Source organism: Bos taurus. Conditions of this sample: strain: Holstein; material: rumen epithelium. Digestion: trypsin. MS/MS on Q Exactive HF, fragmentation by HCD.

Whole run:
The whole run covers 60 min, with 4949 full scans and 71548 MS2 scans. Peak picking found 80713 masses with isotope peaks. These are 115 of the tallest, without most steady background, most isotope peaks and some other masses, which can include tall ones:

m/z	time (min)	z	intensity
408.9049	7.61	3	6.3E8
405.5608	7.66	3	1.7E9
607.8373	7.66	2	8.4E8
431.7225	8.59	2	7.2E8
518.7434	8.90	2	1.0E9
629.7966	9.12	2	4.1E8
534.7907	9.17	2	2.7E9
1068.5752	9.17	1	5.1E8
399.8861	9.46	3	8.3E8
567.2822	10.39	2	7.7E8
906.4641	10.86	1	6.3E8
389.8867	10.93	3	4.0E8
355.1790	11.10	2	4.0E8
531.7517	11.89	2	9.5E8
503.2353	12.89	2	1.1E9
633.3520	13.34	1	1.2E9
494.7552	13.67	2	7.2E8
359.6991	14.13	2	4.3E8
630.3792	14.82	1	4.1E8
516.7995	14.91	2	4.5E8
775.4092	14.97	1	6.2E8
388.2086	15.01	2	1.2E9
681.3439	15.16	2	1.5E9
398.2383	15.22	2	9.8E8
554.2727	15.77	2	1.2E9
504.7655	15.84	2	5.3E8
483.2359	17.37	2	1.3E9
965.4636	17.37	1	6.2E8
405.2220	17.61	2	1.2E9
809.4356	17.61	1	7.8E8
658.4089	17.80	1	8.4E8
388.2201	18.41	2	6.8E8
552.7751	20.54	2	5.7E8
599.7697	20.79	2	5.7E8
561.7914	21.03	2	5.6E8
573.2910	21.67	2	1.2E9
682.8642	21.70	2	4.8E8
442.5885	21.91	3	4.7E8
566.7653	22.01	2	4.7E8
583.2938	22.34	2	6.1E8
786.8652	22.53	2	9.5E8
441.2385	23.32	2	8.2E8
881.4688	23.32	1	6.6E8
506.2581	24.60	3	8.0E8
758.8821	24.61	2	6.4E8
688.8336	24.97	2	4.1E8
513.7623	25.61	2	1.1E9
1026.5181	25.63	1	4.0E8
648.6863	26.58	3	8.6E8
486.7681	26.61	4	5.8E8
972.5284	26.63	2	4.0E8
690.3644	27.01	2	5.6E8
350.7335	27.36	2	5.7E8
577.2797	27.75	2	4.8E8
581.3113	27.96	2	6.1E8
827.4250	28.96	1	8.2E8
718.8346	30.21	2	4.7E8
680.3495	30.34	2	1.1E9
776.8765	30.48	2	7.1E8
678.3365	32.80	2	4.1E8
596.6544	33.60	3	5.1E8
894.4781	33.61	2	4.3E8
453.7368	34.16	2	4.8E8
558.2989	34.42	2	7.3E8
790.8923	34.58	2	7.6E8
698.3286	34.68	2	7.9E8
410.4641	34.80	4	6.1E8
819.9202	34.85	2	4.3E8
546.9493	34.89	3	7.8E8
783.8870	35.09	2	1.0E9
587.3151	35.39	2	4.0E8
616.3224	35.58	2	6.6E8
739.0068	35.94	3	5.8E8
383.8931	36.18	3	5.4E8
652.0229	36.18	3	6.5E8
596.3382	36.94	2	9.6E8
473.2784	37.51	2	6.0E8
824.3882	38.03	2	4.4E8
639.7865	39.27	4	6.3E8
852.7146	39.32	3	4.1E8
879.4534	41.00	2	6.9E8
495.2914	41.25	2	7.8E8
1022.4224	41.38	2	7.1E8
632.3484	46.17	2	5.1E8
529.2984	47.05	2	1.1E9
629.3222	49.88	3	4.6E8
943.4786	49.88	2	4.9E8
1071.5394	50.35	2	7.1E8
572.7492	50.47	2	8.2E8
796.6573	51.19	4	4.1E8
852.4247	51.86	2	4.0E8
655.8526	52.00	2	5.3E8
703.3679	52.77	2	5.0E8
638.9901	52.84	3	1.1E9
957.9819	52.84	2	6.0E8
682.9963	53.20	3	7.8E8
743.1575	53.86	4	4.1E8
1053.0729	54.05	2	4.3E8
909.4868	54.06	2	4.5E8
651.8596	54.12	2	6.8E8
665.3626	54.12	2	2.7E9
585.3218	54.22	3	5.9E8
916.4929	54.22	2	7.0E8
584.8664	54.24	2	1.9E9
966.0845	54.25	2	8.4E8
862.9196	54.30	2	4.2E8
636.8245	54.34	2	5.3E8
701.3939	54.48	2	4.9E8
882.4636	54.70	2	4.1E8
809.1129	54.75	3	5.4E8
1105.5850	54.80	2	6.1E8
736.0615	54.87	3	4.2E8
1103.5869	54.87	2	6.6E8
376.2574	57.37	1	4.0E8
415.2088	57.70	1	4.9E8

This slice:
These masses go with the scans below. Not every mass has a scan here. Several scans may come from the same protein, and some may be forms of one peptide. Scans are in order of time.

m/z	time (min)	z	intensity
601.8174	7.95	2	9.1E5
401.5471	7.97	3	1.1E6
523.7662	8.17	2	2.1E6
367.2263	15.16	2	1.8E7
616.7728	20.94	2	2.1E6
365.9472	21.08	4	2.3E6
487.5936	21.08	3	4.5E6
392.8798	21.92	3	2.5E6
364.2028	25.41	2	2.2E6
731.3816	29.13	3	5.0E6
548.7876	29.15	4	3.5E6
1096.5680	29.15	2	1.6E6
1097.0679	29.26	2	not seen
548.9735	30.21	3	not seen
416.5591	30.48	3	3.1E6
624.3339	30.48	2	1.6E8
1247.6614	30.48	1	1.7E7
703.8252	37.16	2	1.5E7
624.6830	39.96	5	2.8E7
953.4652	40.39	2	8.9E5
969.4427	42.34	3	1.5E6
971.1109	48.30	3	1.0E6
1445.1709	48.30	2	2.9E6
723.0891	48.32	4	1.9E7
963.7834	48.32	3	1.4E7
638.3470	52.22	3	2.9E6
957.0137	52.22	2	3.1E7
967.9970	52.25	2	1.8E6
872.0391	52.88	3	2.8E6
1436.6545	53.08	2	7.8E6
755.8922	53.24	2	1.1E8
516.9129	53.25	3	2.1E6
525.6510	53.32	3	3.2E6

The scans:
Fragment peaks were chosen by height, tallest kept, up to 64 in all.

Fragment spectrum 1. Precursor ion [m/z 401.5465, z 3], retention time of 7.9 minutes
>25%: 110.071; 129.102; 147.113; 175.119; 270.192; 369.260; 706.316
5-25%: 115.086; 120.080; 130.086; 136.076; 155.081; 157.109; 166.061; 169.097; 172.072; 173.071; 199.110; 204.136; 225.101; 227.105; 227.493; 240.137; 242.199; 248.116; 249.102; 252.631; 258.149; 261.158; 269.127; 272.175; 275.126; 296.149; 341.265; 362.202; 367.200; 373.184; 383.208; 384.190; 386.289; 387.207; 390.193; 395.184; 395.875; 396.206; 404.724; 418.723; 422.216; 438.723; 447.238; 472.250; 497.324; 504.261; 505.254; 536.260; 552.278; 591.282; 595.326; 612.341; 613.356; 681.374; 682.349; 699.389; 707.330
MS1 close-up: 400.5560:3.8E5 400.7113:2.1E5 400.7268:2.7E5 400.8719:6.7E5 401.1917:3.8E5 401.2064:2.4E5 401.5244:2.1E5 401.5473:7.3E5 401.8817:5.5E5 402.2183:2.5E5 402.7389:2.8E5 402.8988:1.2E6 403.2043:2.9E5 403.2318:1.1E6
What each peak is: 110.07 imm H | 129.10 y1-18 | 130.09 y1-17 | 136.08 imm Y | 147.11 y1 | 242.20 a2 | 252.63 y4^2 | 270.19 b2 | 296.15 y5^2 | 341.27 a3 | 367.20 y3 | 369.26 b3 | 395.88 parent-17^3 | 396.21 parent-17^3 isotope | 418.72 b7^2 | 438.72 b8-17^2 | 447.24 b8^2 | 497.32 b4 | 504.26 y4 | 591.28 y5 | 595.33 b5-17 | 612.34 b5 | 681.37 b6-18 | 682.35 b6-17 | 699.39 b6 | 706.32 y6
Sequence: RIVQN[Deamidated]SHGYK - confident, 99%

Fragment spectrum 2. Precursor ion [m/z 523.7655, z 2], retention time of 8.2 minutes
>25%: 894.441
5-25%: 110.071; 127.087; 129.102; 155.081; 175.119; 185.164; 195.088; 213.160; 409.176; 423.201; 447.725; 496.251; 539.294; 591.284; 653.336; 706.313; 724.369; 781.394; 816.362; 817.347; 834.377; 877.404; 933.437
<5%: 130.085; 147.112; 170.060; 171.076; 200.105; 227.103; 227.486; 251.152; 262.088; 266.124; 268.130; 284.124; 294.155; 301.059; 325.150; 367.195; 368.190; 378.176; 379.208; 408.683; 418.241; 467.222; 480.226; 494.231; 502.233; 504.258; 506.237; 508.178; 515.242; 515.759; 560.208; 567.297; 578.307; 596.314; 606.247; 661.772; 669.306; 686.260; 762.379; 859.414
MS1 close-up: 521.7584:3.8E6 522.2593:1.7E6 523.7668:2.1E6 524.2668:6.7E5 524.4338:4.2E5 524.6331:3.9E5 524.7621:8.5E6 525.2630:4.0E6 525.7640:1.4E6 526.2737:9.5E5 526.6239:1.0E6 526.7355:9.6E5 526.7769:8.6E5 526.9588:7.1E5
Relative to scan 1, this peptide measures about 156.10 Da lighter. Recurring here: scan 1's y1, y3, y4, y5 and y6. Moved by the same mass: scan 1's b3 to 213.16 (b2 here).
What each peak is: 110.07 imm H | 129.10 y1-18 | 130.09 y1-17 | 147.11 y1 | 185.16 a2 | 213.16 b2 | 367.20 y3 | 408.68 y7-18^2 | 409.18 y7-17^2 | 467.22 y8^2 | 504.26 y4 | 591.28 y5 | 706.31 y6 | 816.36 y7-18 | 817.35 y7-17 | 834.38 y7 | 933.44 y8
Sequence: IVQN[Deamidated]SHGYK - confident, 99%

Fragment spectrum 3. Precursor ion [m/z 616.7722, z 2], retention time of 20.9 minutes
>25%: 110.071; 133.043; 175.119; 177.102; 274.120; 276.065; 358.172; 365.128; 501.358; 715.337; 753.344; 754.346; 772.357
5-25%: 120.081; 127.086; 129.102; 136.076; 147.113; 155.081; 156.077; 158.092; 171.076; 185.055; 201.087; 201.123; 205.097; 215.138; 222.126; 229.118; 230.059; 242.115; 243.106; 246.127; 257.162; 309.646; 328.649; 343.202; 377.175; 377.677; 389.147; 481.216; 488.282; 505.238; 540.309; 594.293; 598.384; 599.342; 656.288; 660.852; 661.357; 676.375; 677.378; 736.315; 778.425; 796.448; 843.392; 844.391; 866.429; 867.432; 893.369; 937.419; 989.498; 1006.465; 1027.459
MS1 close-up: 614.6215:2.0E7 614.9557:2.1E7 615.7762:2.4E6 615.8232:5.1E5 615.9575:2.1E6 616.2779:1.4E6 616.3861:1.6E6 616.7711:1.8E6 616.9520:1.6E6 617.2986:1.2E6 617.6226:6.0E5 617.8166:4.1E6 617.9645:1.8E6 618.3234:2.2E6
What each peak is: 110.07 imm H | 133.04 a1 | 136.08 imm Y | 156.08 y1 | 243.11 y2 | 276.07 b2 | 389.15 b3 | 481.22 y4 | 594.29 y5 | 844.39 y7
Sequence: C[Carbamidomethyl]DLSYLHTSH - likely, 80%

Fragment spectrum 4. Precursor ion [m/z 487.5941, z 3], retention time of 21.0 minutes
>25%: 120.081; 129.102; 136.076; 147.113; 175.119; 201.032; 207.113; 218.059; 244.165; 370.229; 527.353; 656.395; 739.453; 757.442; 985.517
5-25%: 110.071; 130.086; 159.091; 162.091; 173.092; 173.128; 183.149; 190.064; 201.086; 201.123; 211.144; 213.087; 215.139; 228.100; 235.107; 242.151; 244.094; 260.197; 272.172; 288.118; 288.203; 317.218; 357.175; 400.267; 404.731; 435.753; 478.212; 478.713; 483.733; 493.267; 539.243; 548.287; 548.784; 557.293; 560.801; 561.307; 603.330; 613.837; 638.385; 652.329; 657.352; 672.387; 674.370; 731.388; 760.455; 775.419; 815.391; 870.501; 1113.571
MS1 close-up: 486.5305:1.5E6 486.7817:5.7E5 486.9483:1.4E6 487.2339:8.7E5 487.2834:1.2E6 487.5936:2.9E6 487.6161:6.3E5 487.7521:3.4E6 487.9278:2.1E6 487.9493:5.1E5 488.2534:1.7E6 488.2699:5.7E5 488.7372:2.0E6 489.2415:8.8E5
What each peak is: 120.08 imm F | 175.12 y1 | 207.11 a2 | 235.11 b2 | 272.17 y2 | 357.18 int(LQD) | 370.23 y6^2 | 400.27 y3 | 435.75 y7^2 | 493.27 y8^2 | 548.29 y9-18^2 | 548.78 y9-17^2 | 557.29 y9^2 | 613.84 y10^2 | 657.35 y11^2 | 739.45 y6 | 870.50 y7 | 985.52 y8 | 1113.57 y9
Sequence: FSLQDMPNKKPR - confident, 99%

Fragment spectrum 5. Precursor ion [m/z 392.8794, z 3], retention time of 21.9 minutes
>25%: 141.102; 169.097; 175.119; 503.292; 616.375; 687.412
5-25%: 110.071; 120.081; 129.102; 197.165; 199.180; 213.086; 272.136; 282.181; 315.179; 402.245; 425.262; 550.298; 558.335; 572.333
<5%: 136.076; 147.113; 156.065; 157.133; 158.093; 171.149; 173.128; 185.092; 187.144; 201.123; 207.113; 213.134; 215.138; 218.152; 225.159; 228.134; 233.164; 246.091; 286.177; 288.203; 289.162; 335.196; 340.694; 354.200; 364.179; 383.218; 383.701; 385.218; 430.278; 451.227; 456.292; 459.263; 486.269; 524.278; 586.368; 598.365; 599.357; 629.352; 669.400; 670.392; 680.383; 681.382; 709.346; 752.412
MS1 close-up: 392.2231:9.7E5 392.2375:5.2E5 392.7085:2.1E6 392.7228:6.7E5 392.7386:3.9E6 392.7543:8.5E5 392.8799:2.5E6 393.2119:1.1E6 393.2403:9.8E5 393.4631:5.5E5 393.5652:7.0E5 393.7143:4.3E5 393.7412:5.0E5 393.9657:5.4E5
What each peak is: no assignments
Sequence: no peptide assigned

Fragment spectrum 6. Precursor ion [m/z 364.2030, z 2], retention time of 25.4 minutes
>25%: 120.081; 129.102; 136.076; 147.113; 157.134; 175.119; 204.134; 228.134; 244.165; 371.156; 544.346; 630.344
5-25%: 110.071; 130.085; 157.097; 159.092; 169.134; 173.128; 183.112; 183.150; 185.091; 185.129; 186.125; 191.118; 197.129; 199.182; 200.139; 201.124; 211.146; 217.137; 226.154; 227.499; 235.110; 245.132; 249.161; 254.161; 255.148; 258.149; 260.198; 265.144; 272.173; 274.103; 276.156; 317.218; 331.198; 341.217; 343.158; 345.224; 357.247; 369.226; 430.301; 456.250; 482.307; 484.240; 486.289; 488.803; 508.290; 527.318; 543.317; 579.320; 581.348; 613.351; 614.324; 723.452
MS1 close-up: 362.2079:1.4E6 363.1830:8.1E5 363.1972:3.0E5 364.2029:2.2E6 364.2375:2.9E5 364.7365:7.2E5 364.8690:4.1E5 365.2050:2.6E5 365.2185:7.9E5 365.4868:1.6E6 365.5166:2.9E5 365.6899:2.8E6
What each peak is: 129.10 y1-18 | 130.09 y1-17 | 147.11 y1 | 157.10 a2 | 185.09 b2 | 226.15 y2-18 | 244.17 y2 | 274.10 int(SGE) | 357.25 y3 | 371.16 b4 | 484.24 b5 | 486.29 y4 | 543.32 y5 | 630.34 y6
Sequence: PSGEIPK - confident, 99%

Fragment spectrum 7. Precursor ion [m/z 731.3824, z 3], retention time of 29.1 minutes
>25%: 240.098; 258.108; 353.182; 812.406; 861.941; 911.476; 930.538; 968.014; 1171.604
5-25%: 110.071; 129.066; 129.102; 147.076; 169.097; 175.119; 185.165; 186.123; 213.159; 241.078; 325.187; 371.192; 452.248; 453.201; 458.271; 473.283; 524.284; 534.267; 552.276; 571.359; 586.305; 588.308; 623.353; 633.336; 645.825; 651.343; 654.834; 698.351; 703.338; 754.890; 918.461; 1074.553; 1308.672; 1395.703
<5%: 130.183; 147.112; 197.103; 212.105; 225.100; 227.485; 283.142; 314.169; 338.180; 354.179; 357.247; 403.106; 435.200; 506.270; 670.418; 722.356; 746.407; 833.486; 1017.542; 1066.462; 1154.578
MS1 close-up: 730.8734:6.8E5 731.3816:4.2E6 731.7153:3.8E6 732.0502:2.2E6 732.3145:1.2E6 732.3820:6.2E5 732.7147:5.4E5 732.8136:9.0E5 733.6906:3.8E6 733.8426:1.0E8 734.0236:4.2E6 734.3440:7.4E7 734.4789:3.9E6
What each peak is: 110.07 imm H | 175.12 y1 | 185.17 int(IV-28) | 197.10 int(SH-28) | 213.16 int(IV) | 225.10 int(SH) | 240.10 b2-18 | 241.08 b2-17 | 258.11 b2 | 314.17 int(VVD) | 338.18 int(LSH) | 353.18 b3-18 | 371.19 b3 | 452.25 b4-18 | 473.28 y4 | 586.31 y11^2 | 588.31 y5 | 645.83 y12-18^2 | 654.83 y12^2 | 698.35 y13^2 | 703.34 y6 | 754.89 y14^2 | 812.41 y15^2 | 861.94 y16^2 | 911.48 y17^2 | 918.46 y8 | 968.01 y18^2 | 1017.54 y9 | 1074.55 y10 | 1154.58 y11-17 | 1171.60 y11 | 1308.67 y12 | 1395.70 y13
Sequence: EQIVVDLSHPGVSKDDQVAR - confident, 99%

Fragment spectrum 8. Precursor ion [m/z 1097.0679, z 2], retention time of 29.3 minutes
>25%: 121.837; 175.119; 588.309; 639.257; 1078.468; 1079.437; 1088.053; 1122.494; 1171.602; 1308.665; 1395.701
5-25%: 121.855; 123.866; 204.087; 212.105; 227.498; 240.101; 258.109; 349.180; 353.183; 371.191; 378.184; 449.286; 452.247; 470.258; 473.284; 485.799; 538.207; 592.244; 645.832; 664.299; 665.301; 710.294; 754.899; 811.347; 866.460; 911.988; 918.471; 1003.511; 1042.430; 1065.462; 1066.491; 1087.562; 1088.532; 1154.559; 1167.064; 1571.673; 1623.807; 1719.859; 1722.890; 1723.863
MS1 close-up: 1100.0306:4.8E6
What each peak is: 175.12 y1 | 240.10 b2-18 | 258.11 b2 | 353.18 b3-18 | 371.19 b3 | 452.25 b4-18 | 470.26 b4 | 473.28 y4 | 588.31 y5 | 645.83 y12-18^2 | 754.90 y14^2 | 866.46 b8-18 | 918.47 y8 | 1003.51 b9-18 | 1087.56 parent-18^2 | 1088.05 parent-17^2 | 1154.56 y11-17 | 1171.60 y11 | 1308.67 y12 | 1395.70 y13 | 1623.81 y15 | 1719.86 b16 | 1722.89 y16
Sequence: EQIVVDLSHPGVSKDDQVAR selected as M+1 - confident, 99%

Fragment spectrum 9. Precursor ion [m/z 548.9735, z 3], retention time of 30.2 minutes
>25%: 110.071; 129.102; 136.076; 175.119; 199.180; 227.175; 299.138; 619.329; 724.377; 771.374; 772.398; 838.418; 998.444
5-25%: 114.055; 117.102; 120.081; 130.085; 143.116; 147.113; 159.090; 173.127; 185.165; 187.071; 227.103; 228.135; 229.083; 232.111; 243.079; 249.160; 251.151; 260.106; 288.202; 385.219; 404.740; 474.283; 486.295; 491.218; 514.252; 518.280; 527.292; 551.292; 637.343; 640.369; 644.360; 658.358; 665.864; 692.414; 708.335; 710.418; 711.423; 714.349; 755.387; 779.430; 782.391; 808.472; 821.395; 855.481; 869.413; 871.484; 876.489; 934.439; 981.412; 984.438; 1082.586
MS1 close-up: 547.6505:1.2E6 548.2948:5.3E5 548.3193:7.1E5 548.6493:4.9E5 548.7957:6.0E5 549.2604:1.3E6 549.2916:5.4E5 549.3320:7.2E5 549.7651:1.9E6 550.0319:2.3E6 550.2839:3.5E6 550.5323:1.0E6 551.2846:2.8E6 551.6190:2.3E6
What each peak is: 136.08 imm Y | 175.12 y1 | 288.20 y2 | 385.22 b8^2 | 527.29 b6 | 551.29 y9-17^2 | 640.37 b7 | 692.41 y5 | 779.43 y6 | 876.49 y7
Sequence: KAAQGALQ[Deamidated]PSLYQIR - likely, 70%; else KAAQGALQPSLYQIR selected as M+1 - unlikely, 5%
The extra dalton could be deamidation or an isotope peak.

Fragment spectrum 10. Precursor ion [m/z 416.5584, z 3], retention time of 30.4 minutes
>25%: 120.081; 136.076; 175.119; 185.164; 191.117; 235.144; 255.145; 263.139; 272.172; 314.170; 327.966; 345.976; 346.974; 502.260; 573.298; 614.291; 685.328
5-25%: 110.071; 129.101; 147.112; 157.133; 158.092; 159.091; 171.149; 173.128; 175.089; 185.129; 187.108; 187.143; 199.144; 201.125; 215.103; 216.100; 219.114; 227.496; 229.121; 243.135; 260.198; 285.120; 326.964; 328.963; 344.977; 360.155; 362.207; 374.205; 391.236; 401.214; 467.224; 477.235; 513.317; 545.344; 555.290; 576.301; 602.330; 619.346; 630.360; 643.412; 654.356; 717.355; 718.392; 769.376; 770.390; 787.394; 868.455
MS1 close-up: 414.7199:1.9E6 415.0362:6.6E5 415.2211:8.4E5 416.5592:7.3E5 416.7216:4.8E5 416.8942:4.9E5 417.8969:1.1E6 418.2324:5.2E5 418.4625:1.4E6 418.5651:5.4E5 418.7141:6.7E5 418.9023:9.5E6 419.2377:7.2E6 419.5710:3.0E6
What each peak is: 136.08 imm Y | 158.09 y1-17 | 171.15 int(VV-28) | 175.12 y1 | 187.11 int(VD-28) | 199.14 int(VV) | 215.10 int(VD) | 235.14 a2 | 255.15 y2-17 | 263.14 b2 | 272.17 y2 | 314.17 int(VVD) | 362.21 b3 | 401.21 y3 | 477.24 int(YVVD) | 502.26 y4 | 555.29 y5-18 | 573.30 y5 | 576.30 b5 | 654.36 y6-18 | 769.38 y7-18 | 787.39 y7 | 868.46 y8-18
Sequence: VYVVDVATEPR - confident, 99%

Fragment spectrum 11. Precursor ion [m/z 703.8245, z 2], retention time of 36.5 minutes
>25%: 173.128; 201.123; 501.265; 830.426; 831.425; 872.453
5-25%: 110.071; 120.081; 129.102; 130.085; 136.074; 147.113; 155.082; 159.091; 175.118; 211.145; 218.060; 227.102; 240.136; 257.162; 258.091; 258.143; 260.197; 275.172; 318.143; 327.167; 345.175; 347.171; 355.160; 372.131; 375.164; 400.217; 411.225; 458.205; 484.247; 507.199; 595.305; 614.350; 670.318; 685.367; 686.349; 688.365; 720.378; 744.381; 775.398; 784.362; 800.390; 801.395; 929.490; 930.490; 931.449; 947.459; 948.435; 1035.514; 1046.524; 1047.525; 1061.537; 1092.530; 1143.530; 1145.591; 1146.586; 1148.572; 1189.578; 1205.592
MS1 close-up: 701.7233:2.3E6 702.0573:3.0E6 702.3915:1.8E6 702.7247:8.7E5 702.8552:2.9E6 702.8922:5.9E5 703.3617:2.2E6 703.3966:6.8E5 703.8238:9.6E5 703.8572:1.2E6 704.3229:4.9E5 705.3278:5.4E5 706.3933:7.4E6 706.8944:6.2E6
What each peak is: 129.10 y1-18 | 130.09 y1-17 | 136.07 imm Y | 147.11 y1 | 218.06 b2 | 372.13 b4 | 595.31 y11^2 | 688.37 y6 | 775.40 y7 | 872.45 y8 | 1035.51 y9 | 1092.53 y10 | 1189.58 y11
Sequence: C[Carbamidomethyl]GPGYPSPLEAMK - confident, 99%

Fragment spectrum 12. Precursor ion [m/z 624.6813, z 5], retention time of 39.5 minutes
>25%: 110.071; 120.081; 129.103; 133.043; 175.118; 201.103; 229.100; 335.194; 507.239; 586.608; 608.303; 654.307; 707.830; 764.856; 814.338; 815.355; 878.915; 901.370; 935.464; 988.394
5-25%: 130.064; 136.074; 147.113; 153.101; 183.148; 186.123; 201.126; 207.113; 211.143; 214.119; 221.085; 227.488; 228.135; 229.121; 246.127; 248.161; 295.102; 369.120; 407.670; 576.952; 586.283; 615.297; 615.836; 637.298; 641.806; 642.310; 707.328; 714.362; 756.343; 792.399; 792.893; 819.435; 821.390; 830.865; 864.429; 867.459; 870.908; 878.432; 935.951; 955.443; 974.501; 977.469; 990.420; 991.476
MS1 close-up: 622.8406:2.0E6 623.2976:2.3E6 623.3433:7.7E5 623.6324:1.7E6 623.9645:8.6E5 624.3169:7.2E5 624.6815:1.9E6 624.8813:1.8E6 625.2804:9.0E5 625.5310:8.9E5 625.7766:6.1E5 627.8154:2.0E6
What each peak is: 110.07 imm H | 120.08 imm F | 129.10 y1-18 | 133.04 imm C(cam) | 147.11 y1 | 183.15 a2 | 211.14 b2 | 248.16 y2 | 335.19 y3 | 407.67 y7^2 | 507.24 y5 | 654.31 y6 | 814.34 y7 | 878.43 b15^2 | 901.37 y8 | 935.46 b16^2 | 977.47 b17-17^2 | 988.39 y9
Sequence: LPMPNLKDELHHSGWNTC[Carbamidomethyl]SSC[Carbamidomethyl]FGDSTK selected as M+1 - likely, 70%; else LPMPNLKDELHHSGWN[Deamidated]TC[Carbamidomethyl]SSC[Carbamidomethyl]FGDSTK - unlikely, 15%

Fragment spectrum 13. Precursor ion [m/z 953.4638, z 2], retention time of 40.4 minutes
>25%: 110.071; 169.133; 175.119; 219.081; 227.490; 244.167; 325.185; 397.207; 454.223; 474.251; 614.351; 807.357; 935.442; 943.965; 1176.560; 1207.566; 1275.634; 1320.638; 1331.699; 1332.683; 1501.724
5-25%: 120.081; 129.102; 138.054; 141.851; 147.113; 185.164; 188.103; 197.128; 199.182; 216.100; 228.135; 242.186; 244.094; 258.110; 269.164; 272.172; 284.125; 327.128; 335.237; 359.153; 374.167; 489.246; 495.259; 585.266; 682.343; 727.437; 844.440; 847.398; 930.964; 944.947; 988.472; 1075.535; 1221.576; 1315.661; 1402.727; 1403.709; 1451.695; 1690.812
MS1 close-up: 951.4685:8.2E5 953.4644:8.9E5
What each peak is: 129.10 y1-18 | 147.11 y1 | 188.10 a2 | 216.10 b2 | 244.17 y2 | 374.17 b4 | 844.44 y8 | 944.95 parent-17^2 | 1315.66 y12-17 | 1332.68 y12 | 1403.71 y13 | 1690.81 y16
Sequence: NTGTEAPDYLATVDVN[Deamidated]PK - possible, 60%

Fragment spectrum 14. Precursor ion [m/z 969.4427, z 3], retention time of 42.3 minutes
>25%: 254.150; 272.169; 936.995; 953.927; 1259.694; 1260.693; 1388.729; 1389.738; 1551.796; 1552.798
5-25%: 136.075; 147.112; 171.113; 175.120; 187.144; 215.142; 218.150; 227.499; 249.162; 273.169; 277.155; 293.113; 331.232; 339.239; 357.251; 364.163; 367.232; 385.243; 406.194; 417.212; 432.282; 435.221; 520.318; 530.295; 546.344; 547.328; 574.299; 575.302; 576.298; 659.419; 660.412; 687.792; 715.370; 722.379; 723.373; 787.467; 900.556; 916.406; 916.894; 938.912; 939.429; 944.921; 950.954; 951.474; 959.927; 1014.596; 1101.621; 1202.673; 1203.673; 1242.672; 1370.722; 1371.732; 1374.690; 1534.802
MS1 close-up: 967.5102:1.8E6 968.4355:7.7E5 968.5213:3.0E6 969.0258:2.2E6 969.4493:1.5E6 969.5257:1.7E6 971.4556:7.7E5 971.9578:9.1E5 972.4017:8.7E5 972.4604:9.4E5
What each peak is: 136.08 imm Y | 175.12 y1 | 272.17 y2 | 687.79 b11^2 | 715.37 y7 | 916.41 b16^2
Sequence: C[Carbamidomethyl]DLSYLHTSHC[Carbamidomethyl]LASGEVM[Oxidation]ISALGDPR selected as M+1 - unlikely, 35%

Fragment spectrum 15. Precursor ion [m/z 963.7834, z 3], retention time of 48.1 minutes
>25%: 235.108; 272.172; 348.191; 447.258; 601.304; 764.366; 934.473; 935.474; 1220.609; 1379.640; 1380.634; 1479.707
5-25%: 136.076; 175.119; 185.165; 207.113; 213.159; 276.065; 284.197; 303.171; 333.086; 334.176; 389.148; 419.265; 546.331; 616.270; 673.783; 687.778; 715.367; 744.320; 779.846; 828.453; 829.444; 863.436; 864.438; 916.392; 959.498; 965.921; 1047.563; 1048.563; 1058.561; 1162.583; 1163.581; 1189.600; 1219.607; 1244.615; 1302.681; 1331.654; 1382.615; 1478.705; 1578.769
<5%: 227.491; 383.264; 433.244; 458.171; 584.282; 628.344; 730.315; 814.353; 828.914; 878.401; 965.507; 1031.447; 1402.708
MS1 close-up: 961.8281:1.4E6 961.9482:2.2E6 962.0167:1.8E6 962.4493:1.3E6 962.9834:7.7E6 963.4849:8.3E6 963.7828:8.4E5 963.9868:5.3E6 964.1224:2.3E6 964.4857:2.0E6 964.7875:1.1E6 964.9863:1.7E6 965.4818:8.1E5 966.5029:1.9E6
What each peak is: 136.08 imm Y | 175.12 y1 | 272.17 y2 | 276.07 b2 | 389.15 b3 | 458.17 b4-18 | 628.34 y6 | 687.78 b11^2 | 715.37 y7 | 744.32 b12^2 | 779.85 b13^2 | 814.35 b14-18^2 | 828.45 y8 | 916.39 b16^2 | 959.50 y9 | 965.92 b17^2 | 1031.45 b18^2 | 1058.56 y10 | 1244.62 y12 | 1331.65 y13 | 1402.71 y14
Sequence: C[Carbamidomethyl]DLSYLHTSHC[Carbamidomethyl]LASGEVMISALGDPR - confident, 99%

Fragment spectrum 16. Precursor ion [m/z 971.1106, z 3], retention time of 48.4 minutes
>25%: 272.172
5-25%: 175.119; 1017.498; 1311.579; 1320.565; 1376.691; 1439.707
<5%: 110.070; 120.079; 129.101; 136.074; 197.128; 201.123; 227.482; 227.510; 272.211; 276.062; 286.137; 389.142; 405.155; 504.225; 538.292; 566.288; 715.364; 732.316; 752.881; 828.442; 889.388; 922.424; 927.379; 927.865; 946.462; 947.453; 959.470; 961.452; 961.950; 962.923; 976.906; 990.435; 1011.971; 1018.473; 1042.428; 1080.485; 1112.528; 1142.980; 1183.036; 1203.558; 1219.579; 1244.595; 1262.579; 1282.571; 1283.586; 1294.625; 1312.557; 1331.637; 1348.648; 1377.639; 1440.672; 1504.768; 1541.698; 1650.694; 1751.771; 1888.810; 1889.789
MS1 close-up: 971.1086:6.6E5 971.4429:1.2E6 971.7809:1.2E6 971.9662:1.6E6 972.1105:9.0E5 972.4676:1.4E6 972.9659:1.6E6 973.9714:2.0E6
What each peak is: 110.07 imm H | 136.07 imm Y | 175.12 y1 | 201.12 int(LS) | 272.17 y2 | 276.06 b2 | 286.14 int(LGD) | 389.14 b3 | 715.36 y7 | 828.44 y8 | 889.39 b7 | 927.38 b16^2 | 961.45 y18^2 | 961.95 y18^2 isotope | 976.91 b17^2 | 990.44 b8 | 1011.97 y19^2 | 1042.43 b18^2 | 1080.49 y20^2 | 1311.58 b24-18^2 | 1320.57 b24^2
Sequence: C[Carbamidomethyl]DLSYLHTSHC[Carbamidomethyl]LASGEVMISALGDPR with a sodium ion in place of a proton (+21.982 Da) (unlocalised) - possible, 40%

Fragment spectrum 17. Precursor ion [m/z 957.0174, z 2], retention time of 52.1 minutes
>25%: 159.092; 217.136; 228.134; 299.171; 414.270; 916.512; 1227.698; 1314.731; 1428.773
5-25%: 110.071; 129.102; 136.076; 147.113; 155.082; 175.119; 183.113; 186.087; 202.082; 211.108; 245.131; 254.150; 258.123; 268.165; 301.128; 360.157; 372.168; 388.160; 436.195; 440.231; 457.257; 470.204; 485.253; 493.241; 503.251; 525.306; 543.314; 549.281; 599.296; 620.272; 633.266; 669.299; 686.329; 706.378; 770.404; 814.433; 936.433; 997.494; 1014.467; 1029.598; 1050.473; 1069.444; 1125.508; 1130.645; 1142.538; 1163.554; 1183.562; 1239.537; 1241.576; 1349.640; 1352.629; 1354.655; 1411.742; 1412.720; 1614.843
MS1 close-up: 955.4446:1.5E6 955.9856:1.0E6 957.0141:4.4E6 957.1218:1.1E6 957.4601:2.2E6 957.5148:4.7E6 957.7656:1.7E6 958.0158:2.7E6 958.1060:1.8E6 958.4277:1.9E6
What each peak is: 129.10 y1-18 | 136.08 imm Y | 147.11 y1 | 155.08 int(PG) | 159.09 imm W | 186.09 int(NA) | 202.08 int(NS) | 211.11 b2-17 | 228.13 b2 | 258.12 int(AW) | 268.17 int(PGL) | 299.17 b3 | 301.13 int(WN) | 372.17 int(NAW) | 388.16 int(WNS) | 414.27 y4 | 457.26 a4 | 485.25 b4 | 503.25 int(PIYE) | 525.31 y5-18 | 543.31 y5 | 599.30 b5 | 669.30 b6-17 | 686.33 b6 | 706.38 y6 | 916.51 y8 | 1029.60 y9 | 1130.65 y10 | 1227.70 y11 | 1314.73 y12 | 1411.74 y13-17 | 1428.77 y13 | 1614.84 y14
Sequence: INAWNSPTLPIYEPGLK - confident, 99%
Apparently also in the isolation window: MIDVDSLTDKEC[Carbamidomethyl]DWLNSYHLTC[Carbamidomethyl]R (3+), giving 175.12 y1 | 245.13 b2 | 360.16 b3 | 436.20 y3 | 549.28 y4 | 936.43 y7 | 1050.47 y8 | 1349.64 y10

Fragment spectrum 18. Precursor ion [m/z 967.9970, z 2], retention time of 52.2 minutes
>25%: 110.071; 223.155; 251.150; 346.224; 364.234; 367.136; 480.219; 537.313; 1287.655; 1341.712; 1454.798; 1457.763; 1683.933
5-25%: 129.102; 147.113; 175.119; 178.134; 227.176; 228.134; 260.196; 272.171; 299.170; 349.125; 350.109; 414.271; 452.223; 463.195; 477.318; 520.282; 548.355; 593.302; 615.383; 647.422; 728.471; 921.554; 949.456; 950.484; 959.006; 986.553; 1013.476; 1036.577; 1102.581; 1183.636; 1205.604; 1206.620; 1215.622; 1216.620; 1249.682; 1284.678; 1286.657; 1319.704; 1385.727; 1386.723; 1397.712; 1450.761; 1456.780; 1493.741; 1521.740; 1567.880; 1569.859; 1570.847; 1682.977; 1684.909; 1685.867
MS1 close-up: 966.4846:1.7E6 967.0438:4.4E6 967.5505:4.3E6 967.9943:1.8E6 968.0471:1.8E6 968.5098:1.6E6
What each peak is: 129.10 y1-18 | 147.11 y1 | 228.13 b2 | 260.20 y2 | 299.17 b3 | 414.27 y4 | 959.01 parent-18^2 | 1249.68 y11 | 1450.76 y13 | 1493.74 a13 | 1521.74 b13
Sequence: INAWNSPTLPIYEPGLK plus a sodium ion in place of a proton (+21.982 Da), site not determined - possible, 40%

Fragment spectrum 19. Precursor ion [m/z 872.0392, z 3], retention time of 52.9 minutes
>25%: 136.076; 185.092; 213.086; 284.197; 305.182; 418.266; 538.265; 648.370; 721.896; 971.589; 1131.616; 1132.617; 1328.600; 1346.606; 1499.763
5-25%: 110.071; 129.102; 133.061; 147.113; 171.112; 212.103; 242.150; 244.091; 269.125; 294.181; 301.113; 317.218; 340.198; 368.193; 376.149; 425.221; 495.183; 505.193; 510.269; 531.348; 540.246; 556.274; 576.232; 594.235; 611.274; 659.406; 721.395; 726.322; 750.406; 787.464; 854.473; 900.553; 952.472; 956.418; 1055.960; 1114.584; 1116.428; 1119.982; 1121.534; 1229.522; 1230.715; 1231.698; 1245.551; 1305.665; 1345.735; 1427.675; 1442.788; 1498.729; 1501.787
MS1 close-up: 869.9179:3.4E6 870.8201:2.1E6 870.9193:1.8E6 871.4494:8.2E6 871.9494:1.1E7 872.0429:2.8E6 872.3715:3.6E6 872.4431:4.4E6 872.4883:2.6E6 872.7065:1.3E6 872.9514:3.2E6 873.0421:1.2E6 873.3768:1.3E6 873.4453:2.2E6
What each peak is: 110.07 imm H | 129.10 y1-18 | 136.08 imm Y | 147.11 y1 | 185.09 a2 | 213.09 b2 | 294.18 y2 | 376.15 b3 | 425.22 y3 | 505.19 b4 | 540.25 y4 | 576.23 b5 | 594.24 b11^2 | 726.32 y5 | 956.42 y7 | 1116.43 y8 | 1119.98 y19^2 | 1229.52 y9 | 1328.60 y10 | 1427.68 y11 | 1498.73 y12
Sequence: DPYEAC[Carbamidomethyl]DGAHAVVIC[Carbamidomethyl]TEWDMFK - confident, 99%
Apparently also in the isolation window: DQGPNVC[Carbamidomethyl]ALQQILGTK (2+), giving 244.09 b2 | 301.11 b3 | 305.18 y3 | 418.27 y4 | 531.35 y5 | 611.27 b6 | 659.41 y6 | 787.46 y7 | 900.55 y8 | 971.59 y9 | 1131.62 y10

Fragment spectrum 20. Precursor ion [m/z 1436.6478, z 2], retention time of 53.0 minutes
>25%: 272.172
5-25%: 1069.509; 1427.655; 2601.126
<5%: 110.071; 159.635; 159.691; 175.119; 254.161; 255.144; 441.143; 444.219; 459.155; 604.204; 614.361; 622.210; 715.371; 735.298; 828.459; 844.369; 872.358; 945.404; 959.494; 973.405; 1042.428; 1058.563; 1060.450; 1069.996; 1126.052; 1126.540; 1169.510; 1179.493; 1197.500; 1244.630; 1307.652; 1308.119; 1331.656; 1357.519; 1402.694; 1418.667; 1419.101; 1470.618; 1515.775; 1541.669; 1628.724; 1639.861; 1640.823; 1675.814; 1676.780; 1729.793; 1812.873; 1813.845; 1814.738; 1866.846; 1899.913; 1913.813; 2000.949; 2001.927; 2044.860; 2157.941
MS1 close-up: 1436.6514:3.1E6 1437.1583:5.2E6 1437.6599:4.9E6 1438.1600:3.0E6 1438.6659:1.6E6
Relative to scan 15, this peptide measures about 17.05 Da lighter. Shared peaks include scan 15's y2, y7, y8, y9, y10, y12, y13 and y14.
What each peak is: 110.07 imm H | 175.12 y1 | 254.16 y2-18 | 255.14 y2-17 | 272.17 y2 | 441.14 b4-18 | 444.22 y4 | 459.16 b4 | 604.20 b5-18 | 622.21 b5 | 715.37 y7 | 735.30 b6 | 828.46 y8 | 844.37 a7 | 872.36 b7 | 959.49 y9 | 973.41 b8 | 1042.43 b9-18 | 1058.56 y10 | 1060.45 b9 | 1069.51 y20^2 | 1126.05 y21^2 | 1169.51 a10 | 1179.49 b10-18 | 1197.50 b10 | 1244.63 y12 | 1307.65 y24^2 | 1331.66 y13 | 1357.52 b11 | 1402.69 y14 | 1427.66 parent-18^2 | 1470.62 b12 | 1515.78 y15 | 1541.67 b13 | 1675.81 y16 | 1812.87 y17 | 1814.74 b16 | 1899.91 y18 | 1913.81 b17 | 2000.95 y19 | 2044.86 b18 | 2157.94 b19 | 2601.13 b24
Sequence: C[Pyro-carbamidomethyl]DLSYLHTSHC[Carbamidomethyl]LASGEVMISALGDPR - likely, 70%

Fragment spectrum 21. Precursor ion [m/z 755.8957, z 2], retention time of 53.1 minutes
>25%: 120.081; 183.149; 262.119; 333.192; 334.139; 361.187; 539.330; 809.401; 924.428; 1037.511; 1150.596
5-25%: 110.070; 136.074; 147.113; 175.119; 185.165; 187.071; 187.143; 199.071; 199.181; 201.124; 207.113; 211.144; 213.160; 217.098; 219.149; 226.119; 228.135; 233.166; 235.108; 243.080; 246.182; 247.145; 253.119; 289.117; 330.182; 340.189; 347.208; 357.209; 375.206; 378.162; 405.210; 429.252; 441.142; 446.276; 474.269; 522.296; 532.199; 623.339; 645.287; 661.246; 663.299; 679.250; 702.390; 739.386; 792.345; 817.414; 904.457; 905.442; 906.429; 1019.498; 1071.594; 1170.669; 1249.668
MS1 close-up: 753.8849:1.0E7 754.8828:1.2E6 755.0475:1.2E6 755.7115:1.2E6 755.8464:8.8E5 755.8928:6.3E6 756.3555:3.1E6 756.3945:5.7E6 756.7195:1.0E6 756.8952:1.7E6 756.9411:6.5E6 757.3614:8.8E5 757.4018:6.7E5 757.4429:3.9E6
What each peak is: 120.08 imm F | 147.11 y1 | 185.17 int(VL-28) | 187.07 int(GE) | 213.16 int(VL) | 219.15 int(FV-28) | 246.18 y2 | 247.15 int(FV) | 262.12 b3 | 333.19 a4 | 357.21 y3-18 | 361.19 b4 | 405.21 y7^2 | 446.28 a5 | 474.27 b5 | 522.30 y4 | 623.34 y5 | 702.39 b7 | 809.40 y7 | 906.43 y8-18 | 924.43 y8 | 1019.50 y9-18 | 1037.51 y9 | 1150.60 y10 | 1249.67 y11
Sequence: GGFVLLDGETFEVK - confident, 99%

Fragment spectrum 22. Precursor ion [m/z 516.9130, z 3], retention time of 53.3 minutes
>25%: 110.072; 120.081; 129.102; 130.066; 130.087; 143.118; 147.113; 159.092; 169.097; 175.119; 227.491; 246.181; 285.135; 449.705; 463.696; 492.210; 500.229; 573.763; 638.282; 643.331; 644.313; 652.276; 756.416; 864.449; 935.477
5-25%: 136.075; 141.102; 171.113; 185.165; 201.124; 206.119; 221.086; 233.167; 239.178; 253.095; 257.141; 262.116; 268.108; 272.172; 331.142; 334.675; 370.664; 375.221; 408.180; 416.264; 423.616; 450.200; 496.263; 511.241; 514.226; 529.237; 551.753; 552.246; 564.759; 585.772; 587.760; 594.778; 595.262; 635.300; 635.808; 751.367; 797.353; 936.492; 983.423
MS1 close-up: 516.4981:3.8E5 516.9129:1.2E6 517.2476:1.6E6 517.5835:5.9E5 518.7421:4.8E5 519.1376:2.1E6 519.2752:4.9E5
What each peak is: 120.08 imm F | 129.10 y1-18 | 130.09 y1-17 | 147.11 y1 | 246.18 y2 | 262.12 b3 | 375.22 y3 | 511.24 parent-17^3 | 529.24 y9-18^2 | 585.77 y10-18^2 | 594.78 y10^2 | 635.30 y11-18^2 | 635.81 y11-17^2 | 644.31 y11^2 | 797.35 b8
Sequence: GGFVLLDGETFEVK with a calcium ion in place of two protons (+37.947 Da); the site is not settled - possible, 40%

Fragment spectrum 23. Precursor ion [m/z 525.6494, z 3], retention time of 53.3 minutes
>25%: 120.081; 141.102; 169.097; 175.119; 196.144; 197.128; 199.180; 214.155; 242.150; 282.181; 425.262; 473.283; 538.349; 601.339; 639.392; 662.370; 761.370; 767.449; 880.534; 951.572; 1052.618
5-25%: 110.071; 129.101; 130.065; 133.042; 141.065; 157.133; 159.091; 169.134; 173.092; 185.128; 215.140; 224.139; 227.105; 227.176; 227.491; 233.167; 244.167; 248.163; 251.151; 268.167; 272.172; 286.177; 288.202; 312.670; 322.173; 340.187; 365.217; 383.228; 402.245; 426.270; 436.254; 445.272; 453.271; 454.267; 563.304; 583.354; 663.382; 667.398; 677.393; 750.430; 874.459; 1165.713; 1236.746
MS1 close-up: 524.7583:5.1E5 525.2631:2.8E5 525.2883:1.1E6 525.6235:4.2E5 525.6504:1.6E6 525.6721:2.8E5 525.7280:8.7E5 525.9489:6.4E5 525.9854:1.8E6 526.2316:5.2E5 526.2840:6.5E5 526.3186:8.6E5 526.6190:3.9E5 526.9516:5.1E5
What each peak is: 110.07 imm H | 141.10 int(PA-28) | 157.13 int(AL-28) | 169.10 int(PA) | 173.09 int(TA) | 175.12 y1 | 185.13 int(AL) | 197.13 int(LT-18) | 214.16 a2 | 215.14 int(LT) | 224.14 b2-18 | 242.15 b2 | 251.15 int(LH) | 268.17 int(ALT-18) | 282.18 int(LPA) | 286.18 int(ALT) | 288.20 y2 | 322.17 b3-17 | 383.23 int(PALT) | 425.26 y3 | 445.27 y12^3 | 454.27 int(PALTA) | 538.35 y4 | 583.35 y10^2 | 639.39 y5 | 667.40 y12^2 | 677.39 b7-18 | 750.43 y6-17 | 767.45 y6 | 880.53 y7 | 951.57 y8 | 1052.62 y9 | 1165.71 y10 | 1236.75 y11
Sequence: QLPALTALQTLHLR - confident, 99%
Apparently also in the isolation window: LLEAGAFIC[Carbamidomethyl]QALNR (3+), giving 227.18 b2 | 402.25 y3 | 473.28 y4 | 601.34 y5 | 761.37 y6 | 874.46 y7

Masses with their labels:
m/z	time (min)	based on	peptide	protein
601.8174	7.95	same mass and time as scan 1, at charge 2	RIVQN[Deamidated]SHGYK	UGDH
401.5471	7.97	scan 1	RIVQN[Deamidated]SHGYK	UGDH
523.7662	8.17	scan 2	IVQN[Deamidated]SHGYK	UGDH
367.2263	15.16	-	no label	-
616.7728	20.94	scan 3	C[Carbamidomethyl]DLSYLHTSH (uncertain)	SELENBP1, if the peptide is right
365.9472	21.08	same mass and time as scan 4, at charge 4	FSLQDMPNKKPR	UGDH
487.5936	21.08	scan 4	FSLQDMPNKKPR	UGDH
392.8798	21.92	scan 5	no label	-
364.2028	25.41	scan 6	PSGEIPK	UGDH
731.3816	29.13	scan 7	EQIVVDLSHPGVSKDDQVAR	UGDH
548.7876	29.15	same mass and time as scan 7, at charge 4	EQIVVDLSHPGVSKDDQVAR	UGDH
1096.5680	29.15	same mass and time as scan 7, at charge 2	EQIVVDLSHPGVSKDDQVAR	UGDH
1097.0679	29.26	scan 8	EQIVVDLSHPGVSKDDQVAR selected as M+1	UGDH
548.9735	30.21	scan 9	KAAQGALQ[Deamidated]PSLYQIR (uncertain)	FLII, if the peptide is right
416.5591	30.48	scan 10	VYVVDVATEPR	SELENBP1
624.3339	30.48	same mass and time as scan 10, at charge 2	VYVVDVATEPR	SELENBP1
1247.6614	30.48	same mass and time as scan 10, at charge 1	VYVVDVATEPR	SELENBP1
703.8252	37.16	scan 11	C[Carbamidomethyl]GPGYPSPLEAMK	SELENBP1
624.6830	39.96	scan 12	LPMPNLKDELHHSGWNTC[Carbamidomethyl]SSC[Carbamidomethyl]FGDSTK selected as M+1 (modification uncertain)	SELENBP1
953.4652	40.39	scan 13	NTGTEAPDYLATVDVN[Deamidated]PK (uncertain)	SELENBP1, if the peptide is right
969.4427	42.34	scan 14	C[Carbamidomethyl]DLSYLHTSHC[Carbamidomethyl]LASGEVM[Oxidation]ISALGDPR selected as M+1 (only a guess)	SELENBP1, if the peptide is right
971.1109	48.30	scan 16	C[Carbamidomethyl]DLSYLHTSHC[Carbamidomethyl]LASGEVMISALGDPR plus a sodium ion in place of a proton (+21.982 Da), site not determined (only a guess)	SELENBP1, if the peptide is right
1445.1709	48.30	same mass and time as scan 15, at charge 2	C[Carbamidomethyl]DLSYLHTSHC[Carbamidomethyl]LASGEVMISALGDPR	SELENBP1
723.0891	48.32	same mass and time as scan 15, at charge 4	C[Carbamidomethyl]DLSYLHTSHC[Carbamidomethyl]LASGEVMISALGDPR	SELENBP1
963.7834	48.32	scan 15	C[Carbamidomethyl]DLSYLHTSHC[Carbamidomethyl]LASGEVMISALGDPR	SELENBP1
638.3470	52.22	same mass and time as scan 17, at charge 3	INAWNSPTLPIYEPGLK	UGDH
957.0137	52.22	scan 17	INAWNSPTLPIYEPGLK	UGDH
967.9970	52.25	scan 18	INAWNSPTLPIYEPGLK plus a sodium ion in place of a proton (+21.982 Da), site not determined (only a guess)	UGDH, if the peptide is right
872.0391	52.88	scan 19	DPYEAC[Carbamidomethyl]DGAHAVVIC[Carbamidomethyl]TEWDMFK	UGDH
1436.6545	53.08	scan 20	C[Pyro-carbamidomethyl]DLSYLHTSHC[Carbamidomethyl]LASGEVMISALGDPR (uncertain)	SELENBP1, if the peptide is right
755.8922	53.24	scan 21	GGFVLLDGETFEVK	SELENBP1
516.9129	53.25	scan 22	GGFVLLDGETFEVK with a calcium ion in place of two protons (+37.947 Da); the site is not settled (only a guess)	SELENBP1, if the peptide is right
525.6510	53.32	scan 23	QLPALTALQTLHLR	FLII

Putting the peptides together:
- Scans 1, 2, 4, 6, 7, 8, 17 and 19: 7 peptides of UDP-glucose 6-dehydrogenase (UGDH, P12378). These scans cover residues 42-58, 115-124, 374-393, 400-421 and 475-493 of its 494 residues. Scan 18 may belong here too.
- Scans 10, 11, 12, 15 and 21: 5 peptides of Methanethiol oxidase (SELENBP1, Q2KJ32). These scans cover residues 8-20, 63-89, 104-114, 131-156 and 161-174 of its 472 residues. Scans 3, 13, 14, 16, 20 and 22 may belong here too.